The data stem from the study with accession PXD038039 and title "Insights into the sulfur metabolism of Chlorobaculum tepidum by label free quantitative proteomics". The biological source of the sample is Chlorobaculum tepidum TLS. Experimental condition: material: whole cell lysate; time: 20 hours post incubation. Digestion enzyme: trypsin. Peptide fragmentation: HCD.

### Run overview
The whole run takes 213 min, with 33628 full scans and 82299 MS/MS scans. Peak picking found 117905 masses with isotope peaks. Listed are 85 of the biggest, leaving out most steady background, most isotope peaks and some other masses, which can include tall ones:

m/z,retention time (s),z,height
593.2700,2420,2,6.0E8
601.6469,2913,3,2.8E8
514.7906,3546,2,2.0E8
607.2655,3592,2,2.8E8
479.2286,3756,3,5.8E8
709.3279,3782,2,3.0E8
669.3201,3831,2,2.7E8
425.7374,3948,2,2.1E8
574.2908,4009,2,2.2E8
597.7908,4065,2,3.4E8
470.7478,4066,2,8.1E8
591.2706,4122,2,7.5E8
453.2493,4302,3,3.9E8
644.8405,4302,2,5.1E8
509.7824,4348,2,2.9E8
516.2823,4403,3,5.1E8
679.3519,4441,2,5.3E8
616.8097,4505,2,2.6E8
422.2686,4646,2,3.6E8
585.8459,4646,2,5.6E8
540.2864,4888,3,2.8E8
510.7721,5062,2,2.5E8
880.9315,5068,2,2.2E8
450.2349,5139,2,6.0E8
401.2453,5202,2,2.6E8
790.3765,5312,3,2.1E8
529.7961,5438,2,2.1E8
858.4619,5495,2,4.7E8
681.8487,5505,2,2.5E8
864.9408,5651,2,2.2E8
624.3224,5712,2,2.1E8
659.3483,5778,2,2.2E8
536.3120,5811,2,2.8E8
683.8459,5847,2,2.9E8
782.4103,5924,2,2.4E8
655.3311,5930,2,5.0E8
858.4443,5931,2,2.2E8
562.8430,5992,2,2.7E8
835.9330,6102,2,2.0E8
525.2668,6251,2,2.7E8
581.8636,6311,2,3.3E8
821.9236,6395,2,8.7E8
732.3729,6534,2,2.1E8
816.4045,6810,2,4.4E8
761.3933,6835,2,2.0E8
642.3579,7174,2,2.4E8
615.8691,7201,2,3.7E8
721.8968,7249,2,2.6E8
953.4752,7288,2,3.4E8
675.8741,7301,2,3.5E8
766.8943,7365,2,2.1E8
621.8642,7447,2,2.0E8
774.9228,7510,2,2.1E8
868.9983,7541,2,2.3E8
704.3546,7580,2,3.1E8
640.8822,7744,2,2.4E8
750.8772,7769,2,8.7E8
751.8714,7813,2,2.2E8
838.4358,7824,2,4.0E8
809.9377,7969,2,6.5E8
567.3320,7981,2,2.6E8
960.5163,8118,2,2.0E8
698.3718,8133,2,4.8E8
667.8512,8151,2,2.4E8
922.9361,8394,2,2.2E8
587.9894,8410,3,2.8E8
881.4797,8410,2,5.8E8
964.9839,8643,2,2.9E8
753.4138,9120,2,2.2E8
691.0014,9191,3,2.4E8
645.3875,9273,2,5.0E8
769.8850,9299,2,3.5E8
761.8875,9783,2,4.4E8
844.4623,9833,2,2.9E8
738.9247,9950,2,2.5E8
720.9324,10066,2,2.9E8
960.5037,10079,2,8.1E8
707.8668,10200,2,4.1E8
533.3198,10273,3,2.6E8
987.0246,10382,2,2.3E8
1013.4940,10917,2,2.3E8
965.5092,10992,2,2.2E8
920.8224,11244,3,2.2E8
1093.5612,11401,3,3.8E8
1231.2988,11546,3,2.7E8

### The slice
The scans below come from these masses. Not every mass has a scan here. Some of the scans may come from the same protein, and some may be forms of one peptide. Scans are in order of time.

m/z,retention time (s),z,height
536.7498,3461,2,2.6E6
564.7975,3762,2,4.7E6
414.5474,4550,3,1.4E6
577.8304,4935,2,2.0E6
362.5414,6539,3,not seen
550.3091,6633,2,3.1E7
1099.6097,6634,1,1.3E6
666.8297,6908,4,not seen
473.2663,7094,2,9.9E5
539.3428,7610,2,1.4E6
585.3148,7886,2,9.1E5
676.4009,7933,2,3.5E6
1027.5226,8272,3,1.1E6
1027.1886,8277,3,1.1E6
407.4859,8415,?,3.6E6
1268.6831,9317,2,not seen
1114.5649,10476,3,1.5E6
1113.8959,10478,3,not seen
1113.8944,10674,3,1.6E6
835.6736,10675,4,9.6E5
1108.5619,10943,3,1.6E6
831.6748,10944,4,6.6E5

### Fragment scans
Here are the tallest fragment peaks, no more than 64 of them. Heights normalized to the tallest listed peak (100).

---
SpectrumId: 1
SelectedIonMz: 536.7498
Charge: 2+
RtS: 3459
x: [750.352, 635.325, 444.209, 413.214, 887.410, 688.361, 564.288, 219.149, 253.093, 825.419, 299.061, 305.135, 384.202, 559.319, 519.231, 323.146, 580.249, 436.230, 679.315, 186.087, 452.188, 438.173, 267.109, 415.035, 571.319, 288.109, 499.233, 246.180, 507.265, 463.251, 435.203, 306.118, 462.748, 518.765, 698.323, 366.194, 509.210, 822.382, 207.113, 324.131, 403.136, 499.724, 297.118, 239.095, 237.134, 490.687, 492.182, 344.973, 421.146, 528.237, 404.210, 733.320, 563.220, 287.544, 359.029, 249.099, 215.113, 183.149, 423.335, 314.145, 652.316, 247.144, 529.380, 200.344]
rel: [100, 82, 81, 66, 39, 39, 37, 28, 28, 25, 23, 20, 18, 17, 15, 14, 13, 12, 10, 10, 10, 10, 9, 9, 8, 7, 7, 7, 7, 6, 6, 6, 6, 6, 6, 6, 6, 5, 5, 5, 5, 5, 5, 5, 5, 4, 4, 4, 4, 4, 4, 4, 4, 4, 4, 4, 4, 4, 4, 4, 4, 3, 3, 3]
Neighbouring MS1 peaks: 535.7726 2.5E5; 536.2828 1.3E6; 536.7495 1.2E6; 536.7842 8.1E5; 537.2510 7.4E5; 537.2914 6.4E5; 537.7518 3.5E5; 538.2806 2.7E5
Proposed peptides:
1) GQHDAGAGFGR, high
Source protein: Ferrous iron transporter FeoA-like domain-containing protein (CT1744, Q8KBP1)
Assigned peaks: b2 186.087 | y2-NH3 215.113 | internal-HD 253.093 | b3-H2O 305.135 | b3-NH3 306.118 | b3 323.146 | internal-HDA 324.131 | b4-NH3 421.146 | y9-H2O²⁺ 435.203 | y4 436.230 | b4 438.173 | y9²⁺ 444.209 | internal-QHDA 452.188 | b5-NH3 492.182 | y10-H2O²⁺ 499.233 | y10-NH3²⁺ 499.724 | y5 507.265 | b5 509.210 | precursor-NH3²⁺ 528.237 | y6 564.288 | y7 635.325 | y8-NH3 733.320 | y8 750.352 | y9 887.410

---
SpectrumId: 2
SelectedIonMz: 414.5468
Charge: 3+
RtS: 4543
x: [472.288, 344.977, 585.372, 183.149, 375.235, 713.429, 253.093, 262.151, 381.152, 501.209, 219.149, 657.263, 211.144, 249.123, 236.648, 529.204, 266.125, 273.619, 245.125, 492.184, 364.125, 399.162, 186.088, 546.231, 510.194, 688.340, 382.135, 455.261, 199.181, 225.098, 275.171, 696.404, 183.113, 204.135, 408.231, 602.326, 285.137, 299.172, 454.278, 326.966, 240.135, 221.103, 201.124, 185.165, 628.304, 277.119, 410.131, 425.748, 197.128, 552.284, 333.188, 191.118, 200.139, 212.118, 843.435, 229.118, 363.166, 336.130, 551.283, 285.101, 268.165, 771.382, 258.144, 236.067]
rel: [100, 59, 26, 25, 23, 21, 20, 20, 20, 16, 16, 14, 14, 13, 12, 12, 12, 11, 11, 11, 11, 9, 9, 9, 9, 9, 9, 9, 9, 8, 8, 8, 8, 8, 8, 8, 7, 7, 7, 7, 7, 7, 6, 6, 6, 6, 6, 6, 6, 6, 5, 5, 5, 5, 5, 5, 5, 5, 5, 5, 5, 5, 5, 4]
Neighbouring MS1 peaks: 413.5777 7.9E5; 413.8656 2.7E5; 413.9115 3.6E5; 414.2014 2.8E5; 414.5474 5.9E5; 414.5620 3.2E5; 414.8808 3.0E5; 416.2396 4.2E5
Proposed peptides:
1) FEDHQLPISR, high
Source protein: Uncharacterized protein (CT0086, Q8KG82)
Assigned peaks: y4²⁺ 236.648 | y2-NH3 245.125 | a2 249.123 | y2 262.151 | b2 277.119 | internal-EDH-H2O 364.125 | y3 375.235 | internal-DHQ 381.152 | internal-EDH 382.135 | y7²⁺ 425.748 | y4-H2O 454.278 | y4-NH3 455.261 | y4 472.288 | a4 501.209 | internal-EDHQ 510.194 | b4 529.204 | y5 585.372 | b5 657.263 | y6-NH3 696.404 | y6 713.429

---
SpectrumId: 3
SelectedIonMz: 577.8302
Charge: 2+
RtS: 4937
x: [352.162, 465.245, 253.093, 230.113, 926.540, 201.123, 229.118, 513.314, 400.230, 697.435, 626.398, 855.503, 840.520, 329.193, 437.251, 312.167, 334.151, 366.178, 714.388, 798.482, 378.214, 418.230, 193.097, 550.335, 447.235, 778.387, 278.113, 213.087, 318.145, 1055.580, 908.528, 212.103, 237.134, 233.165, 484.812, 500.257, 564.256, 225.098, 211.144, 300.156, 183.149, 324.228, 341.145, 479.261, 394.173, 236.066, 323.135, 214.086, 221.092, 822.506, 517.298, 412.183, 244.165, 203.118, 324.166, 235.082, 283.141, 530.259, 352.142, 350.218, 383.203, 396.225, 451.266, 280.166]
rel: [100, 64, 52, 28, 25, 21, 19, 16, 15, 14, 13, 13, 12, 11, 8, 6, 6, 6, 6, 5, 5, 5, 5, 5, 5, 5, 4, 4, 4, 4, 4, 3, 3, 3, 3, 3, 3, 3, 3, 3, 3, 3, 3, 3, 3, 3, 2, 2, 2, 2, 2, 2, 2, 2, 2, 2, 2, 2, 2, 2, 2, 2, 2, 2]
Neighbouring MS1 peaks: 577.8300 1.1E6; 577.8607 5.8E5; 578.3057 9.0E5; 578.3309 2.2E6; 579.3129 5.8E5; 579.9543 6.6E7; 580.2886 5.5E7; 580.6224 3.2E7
Proposed peptides:
1) VEAGTALIAPGR, high
Source protein: Uncharacterized protein (CT0086, Q8KG82)
Assigned peaks: a2 201.123 | internal-AGT-H2O 212.103 | b2 229.118 | internal-AGT 230.113 | b3 300.156 | y3-NH3 312.167 | y3 329.193 | y4-NH3 383.203 | y4 400.230 | y5 513.314 | y6 626.398 | y7 697.435 | y8 798.482 | y9 855.503 | y10-H2O 908.528 | y10 926.540 | y11 1055.580

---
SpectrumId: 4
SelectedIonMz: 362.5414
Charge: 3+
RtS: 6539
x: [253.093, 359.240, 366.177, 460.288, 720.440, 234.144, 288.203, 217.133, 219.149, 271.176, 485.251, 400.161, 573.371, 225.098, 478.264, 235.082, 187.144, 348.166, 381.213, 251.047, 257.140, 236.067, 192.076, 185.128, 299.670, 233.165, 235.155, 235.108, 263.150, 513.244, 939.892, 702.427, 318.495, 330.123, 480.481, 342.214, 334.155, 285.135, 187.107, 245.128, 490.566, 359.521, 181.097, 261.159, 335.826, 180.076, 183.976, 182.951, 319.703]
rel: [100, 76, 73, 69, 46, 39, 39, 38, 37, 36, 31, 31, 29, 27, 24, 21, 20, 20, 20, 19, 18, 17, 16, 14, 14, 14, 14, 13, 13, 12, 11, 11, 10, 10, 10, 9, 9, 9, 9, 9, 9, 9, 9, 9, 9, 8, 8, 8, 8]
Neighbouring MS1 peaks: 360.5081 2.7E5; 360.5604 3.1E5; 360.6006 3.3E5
Proposed peptides:
1) LDHFITALR, high
Source protein: Uncharacterized protein (CT0086, Q8KG82)
Assigned peaks: y2-NH3 271.176 | y2 288.203 | y3-NH3 342.214 | b3-H2O 348.166 | y3 359.240 | b3 366.177 | internal-DHF 400.161 | y4 460.288 | a4 485.251 | b4 513.244 | y5 573.371 | y6-H2O 702.427 | y6 720.440

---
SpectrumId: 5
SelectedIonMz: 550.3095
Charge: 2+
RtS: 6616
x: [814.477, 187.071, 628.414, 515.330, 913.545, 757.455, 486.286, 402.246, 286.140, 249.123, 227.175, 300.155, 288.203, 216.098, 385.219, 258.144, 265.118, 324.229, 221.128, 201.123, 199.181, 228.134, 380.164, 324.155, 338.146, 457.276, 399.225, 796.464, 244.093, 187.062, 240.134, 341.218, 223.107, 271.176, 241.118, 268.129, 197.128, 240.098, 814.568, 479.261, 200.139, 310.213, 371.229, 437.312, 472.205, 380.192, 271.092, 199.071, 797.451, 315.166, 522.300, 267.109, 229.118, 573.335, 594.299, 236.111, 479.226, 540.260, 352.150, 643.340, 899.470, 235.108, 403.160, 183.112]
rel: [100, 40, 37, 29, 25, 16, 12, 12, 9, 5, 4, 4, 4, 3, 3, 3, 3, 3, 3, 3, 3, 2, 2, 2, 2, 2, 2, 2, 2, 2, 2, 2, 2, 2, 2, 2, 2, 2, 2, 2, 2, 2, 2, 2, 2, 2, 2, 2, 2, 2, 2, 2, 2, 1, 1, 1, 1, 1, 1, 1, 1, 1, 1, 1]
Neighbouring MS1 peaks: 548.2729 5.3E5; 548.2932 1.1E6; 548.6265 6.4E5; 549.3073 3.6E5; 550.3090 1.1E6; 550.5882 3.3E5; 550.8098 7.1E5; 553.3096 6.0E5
Proposed peptides:
1) GEVGEIINLR, high
Source protein: Ferrous iron transporter FeoA-like domain-containing protein (CT1744, Q8KBP1)
Assigned peaks: b2 187.071 | internal-II-CO 199.181 | internal-IN-CO 200.139 | internal-EV-CO 201.123 | internal-II 227.175 | internal-IN 228.134 | internal-EV 229.118 | a3 258.144 | b3-H2O 268.129 | y2-NH3 271.176 | b3 286.140 | y2 288.203 | internal-GEI 300.155 | internal-IIN 341.218 | y3-NH3 385.219 | internal-VGEI 399.225 | y3 402.246 | y8²⁺ 457.276 | b5 472.205 | y4 515.330 | y5 628.414 | y6 757.455 | y7-H2O 796.464 | y7-NH3 797.451 | y7 814.477 | y8 913.545

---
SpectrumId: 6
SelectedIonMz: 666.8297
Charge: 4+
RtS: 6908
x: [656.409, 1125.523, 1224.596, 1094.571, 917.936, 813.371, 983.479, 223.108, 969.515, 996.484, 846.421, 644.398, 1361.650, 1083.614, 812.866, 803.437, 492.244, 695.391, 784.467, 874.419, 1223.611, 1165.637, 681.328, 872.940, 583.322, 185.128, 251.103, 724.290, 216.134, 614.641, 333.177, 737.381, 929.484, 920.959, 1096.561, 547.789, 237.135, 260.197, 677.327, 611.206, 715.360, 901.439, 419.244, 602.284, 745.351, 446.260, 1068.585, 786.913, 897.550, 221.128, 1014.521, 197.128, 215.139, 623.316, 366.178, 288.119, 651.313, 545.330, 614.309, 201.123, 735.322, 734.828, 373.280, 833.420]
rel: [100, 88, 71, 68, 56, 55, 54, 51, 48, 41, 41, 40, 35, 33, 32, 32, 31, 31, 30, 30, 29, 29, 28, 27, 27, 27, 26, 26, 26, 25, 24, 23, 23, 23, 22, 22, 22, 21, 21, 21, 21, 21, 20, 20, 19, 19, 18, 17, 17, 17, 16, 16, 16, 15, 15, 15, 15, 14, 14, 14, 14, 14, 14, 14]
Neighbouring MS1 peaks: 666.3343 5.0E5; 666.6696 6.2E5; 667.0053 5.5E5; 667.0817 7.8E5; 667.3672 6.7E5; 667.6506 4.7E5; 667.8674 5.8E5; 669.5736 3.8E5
Proposed peptides:
1) ALEGGTDYLGDVHIEPGHGTNVVGTR, fairly high
Source protein: Uncharacterized protein (CT0086, Q8KG82)
Assigned peaks: b2 185.128 | y10³⁺ 333.177 | y11²⁺ 547.789 | y14²⁺ 737.381 | y15²⁺ 786.913 | y8 803.437 | y17²⁺ 872.940 | y18²⁺ 929.484 | y11 1094.571 | y12 1223.611
Another precursor seems to contribute: YSGTEVHVEGEDYLIMR (3+, m/z 666.65): b2 251.103 | y3 419.244 | y5 695.391 | y8 996.484 | y9 1125.523 | y10 1224.596 | y11 1361.650

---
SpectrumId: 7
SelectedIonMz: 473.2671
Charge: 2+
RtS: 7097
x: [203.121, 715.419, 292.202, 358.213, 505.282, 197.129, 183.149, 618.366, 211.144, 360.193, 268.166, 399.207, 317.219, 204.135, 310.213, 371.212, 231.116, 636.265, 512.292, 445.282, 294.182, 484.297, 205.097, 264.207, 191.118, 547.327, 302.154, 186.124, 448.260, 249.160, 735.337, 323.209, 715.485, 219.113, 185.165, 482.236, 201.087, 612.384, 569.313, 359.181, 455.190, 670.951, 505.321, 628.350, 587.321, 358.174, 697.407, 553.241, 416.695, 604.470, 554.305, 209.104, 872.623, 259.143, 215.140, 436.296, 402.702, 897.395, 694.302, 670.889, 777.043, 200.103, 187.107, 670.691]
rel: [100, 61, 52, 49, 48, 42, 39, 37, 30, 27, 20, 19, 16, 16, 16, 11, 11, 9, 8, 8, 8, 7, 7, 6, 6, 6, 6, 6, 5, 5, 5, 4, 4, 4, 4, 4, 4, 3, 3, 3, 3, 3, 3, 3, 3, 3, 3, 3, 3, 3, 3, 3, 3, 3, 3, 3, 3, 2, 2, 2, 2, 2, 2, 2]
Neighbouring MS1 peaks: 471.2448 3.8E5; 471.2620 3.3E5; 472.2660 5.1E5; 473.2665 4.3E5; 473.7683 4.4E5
Proposed peptides:
1) MVPLGMLGK, high
Source protein: Ferrous iron transporter FeoA-like domain-containing protein (CT1744, Q8KBP1)
Assigned peaks: internal-PL-CO 183.149 | y2-H2O 186.124 | y2-NH3 187.107 | internal-VP 197.129 | a2 203.121 | y2 204.135 | internal-PL 211.144 | b2 231.116 | internal-PLG 268.166 | internal-LGM 302.154 | internal-VPL 310.213 | y3 317.219 | y7²⁺ 358.213 | internal-PLGM 399.207 | y4 448.260 | y5 505.282 | internal-PLGML 512.292 | internal-PLGMLG 569.313 | y6 618.366 | y7 715.419

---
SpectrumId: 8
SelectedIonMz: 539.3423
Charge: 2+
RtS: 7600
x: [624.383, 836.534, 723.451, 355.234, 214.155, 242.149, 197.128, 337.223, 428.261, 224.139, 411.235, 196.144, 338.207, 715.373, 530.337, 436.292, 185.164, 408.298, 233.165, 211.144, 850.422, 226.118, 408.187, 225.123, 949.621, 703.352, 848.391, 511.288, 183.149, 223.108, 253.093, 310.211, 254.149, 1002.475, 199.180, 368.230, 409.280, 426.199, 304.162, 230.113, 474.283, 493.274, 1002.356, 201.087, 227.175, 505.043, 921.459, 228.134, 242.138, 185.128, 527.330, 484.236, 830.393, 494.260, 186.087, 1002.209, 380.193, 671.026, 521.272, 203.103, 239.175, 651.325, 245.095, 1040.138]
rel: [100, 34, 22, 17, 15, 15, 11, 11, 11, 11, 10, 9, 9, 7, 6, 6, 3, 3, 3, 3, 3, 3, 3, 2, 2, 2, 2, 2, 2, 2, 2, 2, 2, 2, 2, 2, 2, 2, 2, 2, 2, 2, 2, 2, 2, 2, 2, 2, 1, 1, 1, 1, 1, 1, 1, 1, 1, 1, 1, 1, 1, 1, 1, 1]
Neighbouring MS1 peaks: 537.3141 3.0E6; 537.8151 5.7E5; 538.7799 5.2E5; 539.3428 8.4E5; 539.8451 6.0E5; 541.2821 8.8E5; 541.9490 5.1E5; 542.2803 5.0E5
Proposed peptides:
1) QLLVPVPGVR, high
Source protein: Uncharacterized protein (CT0086, Q8KG82)
Assigned peaks: internal-VP 197.128 | internal-LL-CO 199.180 | a2 214.155 | b2-H2O 224.139 | b2-NH3 225.123 | internal-LL 227.175 | b2 242.149 | internal-VPG 254.149 | internal-LVP 310.211 | b3-H2O 337.223 | b3-NH3 338.207 | b3 355.234 | internal-LVPV 409.280 | y4-NH3 411.235 | y4 428.261 | b4-H2O 436.292 | y5 527.330 | precursor-H2O²⁺ 530.337 | y6 624.383 | y7 723.451 | y8 836.534 | y9 949.621

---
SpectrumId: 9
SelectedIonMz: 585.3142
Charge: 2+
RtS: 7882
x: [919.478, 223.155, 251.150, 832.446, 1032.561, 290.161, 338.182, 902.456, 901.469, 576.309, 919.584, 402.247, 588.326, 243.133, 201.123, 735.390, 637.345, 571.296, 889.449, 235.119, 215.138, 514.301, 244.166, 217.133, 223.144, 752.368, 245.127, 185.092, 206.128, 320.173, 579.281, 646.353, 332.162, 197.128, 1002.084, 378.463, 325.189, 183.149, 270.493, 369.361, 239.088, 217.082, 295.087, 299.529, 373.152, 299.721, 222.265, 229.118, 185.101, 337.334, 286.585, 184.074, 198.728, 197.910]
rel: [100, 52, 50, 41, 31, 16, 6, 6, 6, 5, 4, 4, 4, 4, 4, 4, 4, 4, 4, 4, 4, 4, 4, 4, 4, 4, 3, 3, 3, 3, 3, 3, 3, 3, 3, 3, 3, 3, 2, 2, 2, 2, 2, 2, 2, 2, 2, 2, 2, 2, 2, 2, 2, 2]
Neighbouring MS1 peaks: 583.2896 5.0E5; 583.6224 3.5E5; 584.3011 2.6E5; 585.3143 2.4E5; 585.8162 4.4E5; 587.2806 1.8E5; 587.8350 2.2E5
Proposed peptides:
1) HLSPFWLNR, high
Source protein: Uncharacterized protein (CT0086, Q8KG82)
Assigned peaks: internal-SP 185.092 | internal-LS 201.123 | internal-PF-CO 217.133 | a2 223.155 | internal-PF 245.127 | b2 251.150 | b3-H2O 320.173 | internal-SPF 332.162 | b3 338.182 | y3 402.247 | y4-NH3 571.296 | precursor-H2O²⁺ 576.309 | y4 588.326 | y5 735.390 | y6 832.446 | y7-H2O 901.469 | y7-NH3 902.456 | y7 919.478 | y8 1032.561

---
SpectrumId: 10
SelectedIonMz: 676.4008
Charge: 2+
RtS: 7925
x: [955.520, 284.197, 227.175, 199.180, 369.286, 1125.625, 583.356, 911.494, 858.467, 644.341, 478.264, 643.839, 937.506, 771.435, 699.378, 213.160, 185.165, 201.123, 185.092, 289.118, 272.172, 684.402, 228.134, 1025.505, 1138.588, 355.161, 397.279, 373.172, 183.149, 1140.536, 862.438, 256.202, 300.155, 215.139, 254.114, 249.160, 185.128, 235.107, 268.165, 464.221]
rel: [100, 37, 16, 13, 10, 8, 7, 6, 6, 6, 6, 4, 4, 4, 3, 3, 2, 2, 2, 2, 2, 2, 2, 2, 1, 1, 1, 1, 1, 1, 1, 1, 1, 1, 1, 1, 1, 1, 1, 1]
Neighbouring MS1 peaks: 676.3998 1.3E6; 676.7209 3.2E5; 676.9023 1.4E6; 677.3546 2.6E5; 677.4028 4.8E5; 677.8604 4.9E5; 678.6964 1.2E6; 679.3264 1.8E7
Proposed peptides:
1) LLGIPSSTPLTPR, high
Source protein: Uncharacterized protein (CT0086, Q8KG82)
Assigned peaks: internal-PS 185.092 | a2 199.180 | internal-LT 215.139 | b2 227.175 | a3 256.202 | internal-GIP 268.165 | y2 272.172 | b3 284.197 | a4 369.286 | internal-PSST 373.172 | b4 397.279 | y9²⁺ 478.264 | y5 583.356 | y6 684.402 | y7 771.435 | y8 858.467 | y9-H2O 937.506 | y9 955.520 | y11 1125.625

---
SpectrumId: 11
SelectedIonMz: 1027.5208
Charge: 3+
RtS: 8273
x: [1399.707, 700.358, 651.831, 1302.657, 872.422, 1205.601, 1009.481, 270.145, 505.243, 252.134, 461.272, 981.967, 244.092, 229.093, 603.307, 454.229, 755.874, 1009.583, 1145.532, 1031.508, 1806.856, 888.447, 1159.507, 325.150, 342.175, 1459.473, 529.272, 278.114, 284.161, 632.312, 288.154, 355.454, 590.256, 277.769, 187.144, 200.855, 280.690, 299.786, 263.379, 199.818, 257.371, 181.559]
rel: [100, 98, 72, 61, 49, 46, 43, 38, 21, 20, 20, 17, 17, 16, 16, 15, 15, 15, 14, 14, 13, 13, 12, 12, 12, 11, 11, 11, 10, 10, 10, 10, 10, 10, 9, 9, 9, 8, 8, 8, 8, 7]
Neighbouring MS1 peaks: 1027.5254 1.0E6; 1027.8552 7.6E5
Proposed peptides:
1) VSTLYNNLIVGVYDEPPPVHGGQTPQER as its M+1 isotope, fairly high
Source protein: Uncharacterized protein (CT0086, Q8KG82)
Assigned peaks: internal-NN 229.093 | b3-H2O 270.145 | internal-YN 278.114 | b3 288.154 | internal-NNL 342.175 | y9²⁺ 505.243 | y4 529.272 | y11²⁺ 603.307 | y12²⁺ 651.831 | y13²⁺ 700.358 | y14-H2O²⁺ 755.874 | y8 872.422 | b8-NH3 888.447 | y18²⁺ 981.967 | y9 1009.481 | y19²⁺ 1031.508 | y11 1205.601 | y12 1302.657 | y13 1399.707

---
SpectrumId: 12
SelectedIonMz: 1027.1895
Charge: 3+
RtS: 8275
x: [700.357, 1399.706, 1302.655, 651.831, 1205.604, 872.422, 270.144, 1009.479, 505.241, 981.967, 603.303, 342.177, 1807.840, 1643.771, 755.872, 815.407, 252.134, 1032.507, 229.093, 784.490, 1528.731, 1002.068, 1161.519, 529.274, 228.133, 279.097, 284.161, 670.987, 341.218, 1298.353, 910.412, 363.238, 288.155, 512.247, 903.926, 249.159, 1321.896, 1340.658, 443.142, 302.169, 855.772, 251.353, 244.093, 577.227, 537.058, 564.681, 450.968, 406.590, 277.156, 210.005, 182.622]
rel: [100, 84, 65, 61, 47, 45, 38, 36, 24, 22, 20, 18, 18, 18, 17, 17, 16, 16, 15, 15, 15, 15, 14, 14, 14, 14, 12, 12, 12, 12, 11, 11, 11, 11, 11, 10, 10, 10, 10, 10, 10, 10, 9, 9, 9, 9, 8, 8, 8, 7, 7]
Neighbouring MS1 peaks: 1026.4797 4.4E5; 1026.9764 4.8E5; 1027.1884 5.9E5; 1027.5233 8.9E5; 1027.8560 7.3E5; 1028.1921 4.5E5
Proposed peptides:
1) VSTLYNNLIVGVYDEPPPVHGGQTPQER, fairly high
Source protein: Uncharacterized protein (CT0086, Q8KG82)
Assigned peaks: internal-NL 228.133 | internal-NN 229.093 | internal-LY-CO 249.159 | b3-H2O 270.144 | internal-LY 277.156 | internal-YD 279.097 | internal-STL-H2O 284.161 | b3 288.155 | internal-STL 302.169 | internal-NLI 341.218 | internal-NNL 342.177 | y9²⁺ 505.241 | y4-NH3 512.247 | y4 529.274 | y11²⁺ 603.303 | y12²⁺ 651.831 | y13²⁺ 700.357 | y14-H2O²⁺ 755.872 | y7 815.407 | y8 872.422 | y16²⁺ 903.926 | y18²⁺ 981.967 | y9 1009.479 | y11 1205.604 | y12 1302.655 | y13 1399.706 | y14 1528.731 | y15 1643.771

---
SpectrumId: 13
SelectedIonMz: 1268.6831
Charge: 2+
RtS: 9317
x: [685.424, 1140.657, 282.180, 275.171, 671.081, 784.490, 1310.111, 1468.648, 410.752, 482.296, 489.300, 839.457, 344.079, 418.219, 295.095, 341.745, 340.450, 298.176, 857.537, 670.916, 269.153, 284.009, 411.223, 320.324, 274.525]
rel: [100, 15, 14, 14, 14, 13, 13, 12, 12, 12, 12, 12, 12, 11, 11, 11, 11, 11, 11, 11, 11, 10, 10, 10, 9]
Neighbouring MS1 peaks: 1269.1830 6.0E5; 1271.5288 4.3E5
Proposed peptides:
1) VAPAIEADDLGGTSVGDALVPVTIAGK, low
Source protein: Uncharacterized protein (CT0086, Q8KG82), if the peptide is right
Assigned peaks: y3 275.171 | internal-PAI 282.180 | internal-PVT 298.176 | internal-PAIE 411.223 | internal-PVTIA 482.296 | y5 489.300 | y7 685.424 | y8 784.490 | y12 1140.657

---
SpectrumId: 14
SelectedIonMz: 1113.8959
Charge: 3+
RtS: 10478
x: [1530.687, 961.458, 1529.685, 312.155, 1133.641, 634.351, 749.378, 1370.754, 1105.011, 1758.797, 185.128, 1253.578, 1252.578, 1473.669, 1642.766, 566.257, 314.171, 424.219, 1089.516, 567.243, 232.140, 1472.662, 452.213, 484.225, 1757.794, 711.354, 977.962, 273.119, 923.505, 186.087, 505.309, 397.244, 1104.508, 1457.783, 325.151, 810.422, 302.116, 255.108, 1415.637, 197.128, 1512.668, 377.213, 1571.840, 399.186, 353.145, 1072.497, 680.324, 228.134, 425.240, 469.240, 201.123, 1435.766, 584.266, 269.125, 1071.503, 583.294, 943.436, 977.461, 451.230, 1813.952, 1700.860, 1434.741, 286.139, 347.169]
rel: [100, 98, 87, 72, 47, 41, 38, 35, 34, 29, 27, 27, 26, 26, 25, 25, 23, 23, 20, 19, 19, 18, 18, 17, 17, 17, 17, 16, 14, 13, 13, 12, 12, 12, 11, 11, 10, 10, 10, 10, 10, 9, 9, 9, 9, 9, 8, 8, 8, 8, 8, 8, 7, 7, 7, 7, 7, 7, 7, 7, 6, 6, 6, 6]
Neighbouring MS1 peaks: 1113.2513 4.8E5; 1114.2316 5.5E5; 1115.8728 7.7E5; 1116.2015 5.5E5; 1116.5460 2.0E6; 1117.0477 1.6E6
Proposed peptides:
1) LAEMGFSVGQTIEVIENSPGM(ox)PLLVQVHDGR, fairly high
Source protein: Ferrous iron transporter FeoA-like domain-containing protein (CT1744, Q8KBP1)
Assigned peaks: b2 185.128 | y2 232.140 | b3 314.171 | y3 347.169 | y4 484.225 | y5 583.294 | y6 711.354 | y7 810.422 | y8 923.505 | b11-NH3 1104.508 | y10 1133.641 | y13-CH4SO 1370.754 | y13 1434.741 | y14-CH4SO 1457.783 | y16-CH4SO 1700.860 | y17-CH4SO 1813.952

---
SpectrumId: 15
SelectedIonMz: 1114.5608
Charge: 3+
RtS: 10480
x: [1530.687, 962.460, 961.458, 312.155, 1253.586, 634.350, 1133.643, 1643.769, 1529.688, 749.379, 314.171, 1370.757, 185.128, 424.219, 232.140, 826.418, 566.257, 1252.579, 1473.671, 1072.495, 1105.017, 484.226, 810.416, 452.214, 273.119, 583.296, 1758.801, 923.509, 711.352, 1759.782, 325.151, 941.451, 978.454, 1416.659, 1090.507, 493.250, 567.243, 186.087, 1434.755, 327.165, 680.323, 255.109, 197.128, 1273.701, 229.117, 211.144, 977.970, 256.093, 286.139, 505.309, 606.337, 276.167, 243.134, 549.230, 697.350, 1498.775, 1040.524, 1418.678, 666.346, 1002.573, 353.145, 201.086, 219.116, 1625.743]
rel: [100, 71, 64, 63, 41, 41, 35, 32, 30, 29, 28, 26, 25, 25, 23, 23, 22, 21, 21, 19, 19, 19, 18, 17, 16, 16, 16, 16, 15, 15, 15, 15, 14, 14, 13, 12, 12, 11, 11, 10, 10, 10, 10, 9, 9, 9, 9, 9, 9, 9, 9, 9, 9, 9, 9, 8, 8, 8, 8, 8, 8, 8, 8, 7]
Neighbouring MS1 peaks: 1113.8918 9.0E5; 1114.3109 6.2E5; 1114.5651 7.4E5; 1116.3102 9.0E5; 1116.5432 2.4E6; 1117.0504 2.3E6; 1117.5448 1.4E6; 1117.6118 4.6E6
Proposed peptides:
1) LAEMGFSVGQTIEVIENSPGM(ox)PLLVQVHDGR as its M+2 isotope, medium
2) LAEMGFSVGQTIEVIENSP(ox)GMPLLVQVHDGR as its M+2 isotope, very low
These differ only in where the modification sits.
Source protein: Ferrous iron transporter FeoA-like domain-containing protein (CT1744, Q8KBP1)
Assigned peaks under the best match: b2 185.128 | y2 232.140 | b3 314.171 | y4 484.226 | y5 583.296 | y6 711.352 | y7 810.416 | y8 923.509 | y10 1133.643 | y12-CH4SO 1273.701 | y13-CH4SO 1370.757 | y13 1434.755

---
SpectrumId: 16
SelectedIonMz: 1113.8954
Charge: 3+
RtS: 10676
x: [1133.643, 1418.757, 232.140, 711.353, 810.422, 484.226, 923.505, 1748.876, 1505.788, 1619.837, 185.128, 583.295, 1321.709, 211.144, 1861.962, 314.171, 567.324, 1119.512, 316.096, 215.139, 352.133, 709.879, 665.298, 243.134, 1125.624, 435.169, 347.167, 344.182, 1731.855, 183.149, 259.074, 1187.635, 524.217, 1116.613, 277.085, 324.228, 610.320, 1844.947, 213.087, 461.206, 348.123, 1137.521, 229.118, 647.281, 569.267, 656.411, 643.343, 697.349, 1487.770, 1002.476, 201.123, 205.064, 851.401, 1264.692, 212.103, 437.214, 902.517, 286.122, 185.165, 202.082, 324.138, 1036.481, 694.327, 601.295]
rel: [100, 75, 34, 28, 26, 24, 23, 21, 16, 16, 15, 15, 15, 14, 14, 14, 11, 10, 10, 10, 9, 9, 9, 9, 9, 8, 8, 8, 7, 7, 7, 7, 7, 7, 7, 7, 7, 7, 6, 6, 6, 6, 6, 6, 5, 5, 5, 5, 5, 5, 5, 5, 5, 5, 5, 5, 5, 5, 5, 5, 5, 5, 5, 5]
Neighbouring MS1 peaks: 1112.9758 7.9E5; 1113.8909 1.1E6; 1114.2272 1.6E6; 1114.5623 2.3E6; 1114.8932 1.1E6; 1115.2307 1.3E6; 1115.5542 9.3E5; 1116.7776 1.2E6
The same precursor as scan 14, but 3 min later. A modification may sit on another residue here, which would move the fragments between the two sites. Recurring here: that scan's y2, y3, y4, y5, y6, y7, y8 and y10.
Proposed peptides:
1) LAEM(ox)GFSVGQTIEVIENSPGMPLLVQVHDGR, high
Source protein: Ferrous iron transporter FeoA-like domain-containing protein (CT1744, Q8KBP1)
Assigned peaks: internal-PL-CO 183.149 | b2 185.128 | internal-EV-CO 201.123 | internal-NS 202.082 | internal-M(ox)G 205.064 | internal-PL 211.144 | internal-TI 215.139 | internal-EV 229.118 | y2 232.140 | internal-IE 243.134 | internal-EM(ox)-H2O 259.074 | internal-EM(ox) 277.085 | internal-PGM 286.122 | b3 314.171 | internal-PLL 324.228 | internal-TIE 344.182 | y3 347.167 | internal-AEM(ox) 348.123 | internal-M(ox)GF 352.133 | b4 461.206 | y4 484.226 | y10²⁺ 567.324 | y5 583.295 | b6-CH4SO 601.295 | b6-H2O 647.281 | b6 665.298 | y6-NH3 694.327 | y13²⁺ 709.879 | y6 711.353 | y7 810.422 | b8 851.401 | y8 923.505 | b10 1036.481 | y10-NH3 1116.613 | b11-H2O 1119.512 | y10 1133.643 | b11 1137.521 | y11 1264.692 | y12 1321.709 | y13 1418.757 | y14-H2O 1487.770 | y14 1505.788 | y15 1619.837 | y16-NH3 1731.855 | y16 1748.876 | y17-NH3 1844.947 | y17 1861.962

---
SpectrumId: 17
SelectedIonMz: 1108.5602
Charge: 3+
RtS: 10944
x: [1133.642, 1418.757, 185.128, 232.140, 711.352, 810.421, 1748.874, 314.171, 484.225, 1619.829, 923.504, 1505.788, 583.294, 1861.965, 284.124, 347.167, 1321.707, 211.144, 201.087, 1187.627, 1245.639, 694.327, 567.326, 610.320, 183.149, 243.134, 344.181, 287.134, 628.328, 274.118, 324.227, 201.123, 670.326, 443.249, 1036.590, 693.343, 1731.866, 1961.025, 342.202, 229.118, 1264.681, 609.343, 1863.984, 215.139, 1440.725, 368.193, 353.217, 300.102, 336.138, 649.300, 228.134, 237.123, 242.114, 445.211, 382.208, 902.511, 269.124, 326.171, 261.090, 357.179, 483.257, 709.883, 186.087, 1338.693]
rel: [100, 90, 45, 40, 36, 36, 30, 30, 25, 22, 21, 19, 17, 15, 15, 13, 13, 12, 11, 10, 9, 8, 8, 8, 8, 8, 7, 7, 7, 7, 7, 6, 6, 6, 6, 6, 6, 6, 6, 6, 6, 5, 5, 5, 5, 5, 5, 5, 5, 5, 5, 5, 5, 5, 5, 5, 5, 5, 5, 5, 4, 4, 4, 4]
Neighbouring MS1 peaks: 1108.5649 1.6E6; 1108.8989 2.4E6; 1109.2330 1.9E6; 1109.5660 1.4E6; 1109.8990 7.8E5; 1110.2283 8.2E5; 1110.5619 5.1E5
Relative to scan 16, the neutral mass is about 16.01 Da lighter. Shared peaks include that scan's y11, y12, y13, y13²⁺, y14, y15, y16 and y17. Shifted by that mass: that scan's b4 to 445.211, b6 to 649.300.
Proposed peptides:
1) LAEMGFSVGQTIEVIENSPGMPLLVQVHDGR, high
Source protein: Ferrous iron transporter FeoA-like domain-containing protein (CT1744, Q8KBP1)
Assigned peaks: internal-PL-CO 183.149 | b2 185.128 | internal-GQ 186.087 | internal-AE 201.087 | internal-EV-CO 201.123 | internal-PL 211.144 | internal-TI 215.139 | internal-VQ 228.134 | internal-EV 229.118 | y2 232.140 | internal-SPG 242.114 | internal-IE 243.134 | internal-EM 261.090 | internal-GQT-H2O 269.124 | internal-GQT 287.134 | b3 314.171 | internal-PLL 324.227 | internal-TIE-H2O 326.171 | internal-MGF 336.138 | internal-IEV 342.202 | internal-TIE 344.181 | y3 347.167 | internal-IEN 357.179 | internal-TIEV 443.249 | b4 445.211 | y4 484.225 | y10²⁺ 567.326 | y5 583.294 | internal-PGMPLL 609.343 | b6 649.300 | y6-H2O 693.343 | y6-NH3 694.327 | y13²⁺ 709.883 | y6 711.352 | y7 810.421 | y8 923.504 | y9 1036.590 | y10 1133.642 | y11 1264.681 | y12 1321.707 | y13 1418.757 | y14 1505.788 | y15 1619.829 | y16 1748.874 | y17 1861.965 | y18 1961.025

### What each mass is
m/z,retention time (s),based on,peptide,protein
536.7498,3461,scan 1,GQHDAGAGFGR,Ferrous iron transporter FeoA-like domain-containing protein (Q8KBP1)
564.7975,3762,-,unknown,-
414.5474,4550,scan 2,FEDHQLPISR,Uncharacterized protein (Q8KG82)
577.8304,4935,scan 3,VEAGTALIAPGR,Uncharacterized protein (Q8KG82)
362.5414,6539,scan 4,LDHFITALR,Uncharacterized protein (Q8KG82)
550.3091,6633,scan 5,GEVGEIINLR,Ferrous iron transporter FeoA-like domain-containing protein (Q8KBP1)
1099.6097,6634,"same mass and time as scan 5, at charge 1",GEVGEIINLR,Ferrous iron transporter FeoA-like domain-containing protein (Q8KBP1)
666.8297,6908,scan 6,ALEGGTDYLGDVHIEPGHGTNVVGTR,Uncharacterized protein (Q8KG82)
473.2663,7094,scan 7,MVPLGMLGK,Ferrous iron transporter FeoA-like domain-containing protein (Q8KBP1)
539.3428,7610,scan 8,QLLVPVPGVR,Uncharacterized protein (Q8KG82)
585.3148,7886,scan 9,HLSPFWLNR,Uncharacterized protein (Q8KG82)
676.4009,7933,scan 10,LLGIPSSTPLTPR,Uncharacterized protein (Q8KG82)
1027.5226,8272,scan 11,VSTLYNNLIVGVYDEPPPVHGGQTPQER as its M+1 isotope,Uncharacterized protein (Q8KG82)
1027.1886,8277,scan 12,VSTLYNNLIVGVYDEPPPVHGGQTPQER,Uncharacterized protein (Q8KG82)
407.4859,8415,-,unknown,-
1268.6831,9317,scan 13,VAPAIEADDLGGTSVGDALVPVTIAGK (uncertain),"Uncharacterized protein (Q8KG82), if the peptide is right"
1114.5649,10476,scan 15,LAEMGFSVGQTIEVIENSPGM(ox)PLLVQVHDGR as its M+2 isotope (site uncertain),Ferrous iron transporter FeoA-like domain-containing protein (Q8KBP1)
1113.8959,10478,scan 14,LAEMGFSVGQTIEVIENSPGM(ox)PLLVQVHDGR,Ferrous iron transporter FeoA-like domain-containing protein (Q8KBP1)
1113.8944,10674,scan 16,LAEM(ox)GFSVGQTIEVIENSPGMPLLVQVHDGR,Ferrous iron transporter FeoA-like domain-containing protein (Q8KBP1)
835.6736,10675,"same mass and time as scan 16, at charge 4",LAEM(ox)GFSVGQTIEVIENSPGMPLLVQVHDGR,Ferrous iron transporter FeoA-like domain-containing protein (Q8KBP1)
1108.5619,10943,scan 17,LAEMGFSVGQTIEVIENSPGMPLLVQVHDGR,Ferrous iron transporter FeoA-like domain-containing protein (Q8KBP1)
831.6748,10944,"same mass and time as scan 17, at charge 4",LAEMGFSVGQTIEVIENSPGMPLLVQVHDGR,Ferrous iron transporter FeoA-like domain-containing protein (Q8KBP1)

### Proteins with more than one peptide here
- Scans 1, 5, 7, 14, 15, 16 and 17: 4 peptides of Ferrous iron transporter FeoA-like domain-containing protein (CT1744, Q8KBP1). These scans cover residues 1-19, 21-31 and 45-75 of its 93 residues.
- Scans 2, 3, 4, 6, 8, 9, 10, 11 and 12: 8 peptides of Uncharacterized protein (CT0086, Q8KG82). These scans cover residues 15-36, 56-64, 87-136, 306-315 and 449-474 of its 495 residues. Scan 13 may belong here too.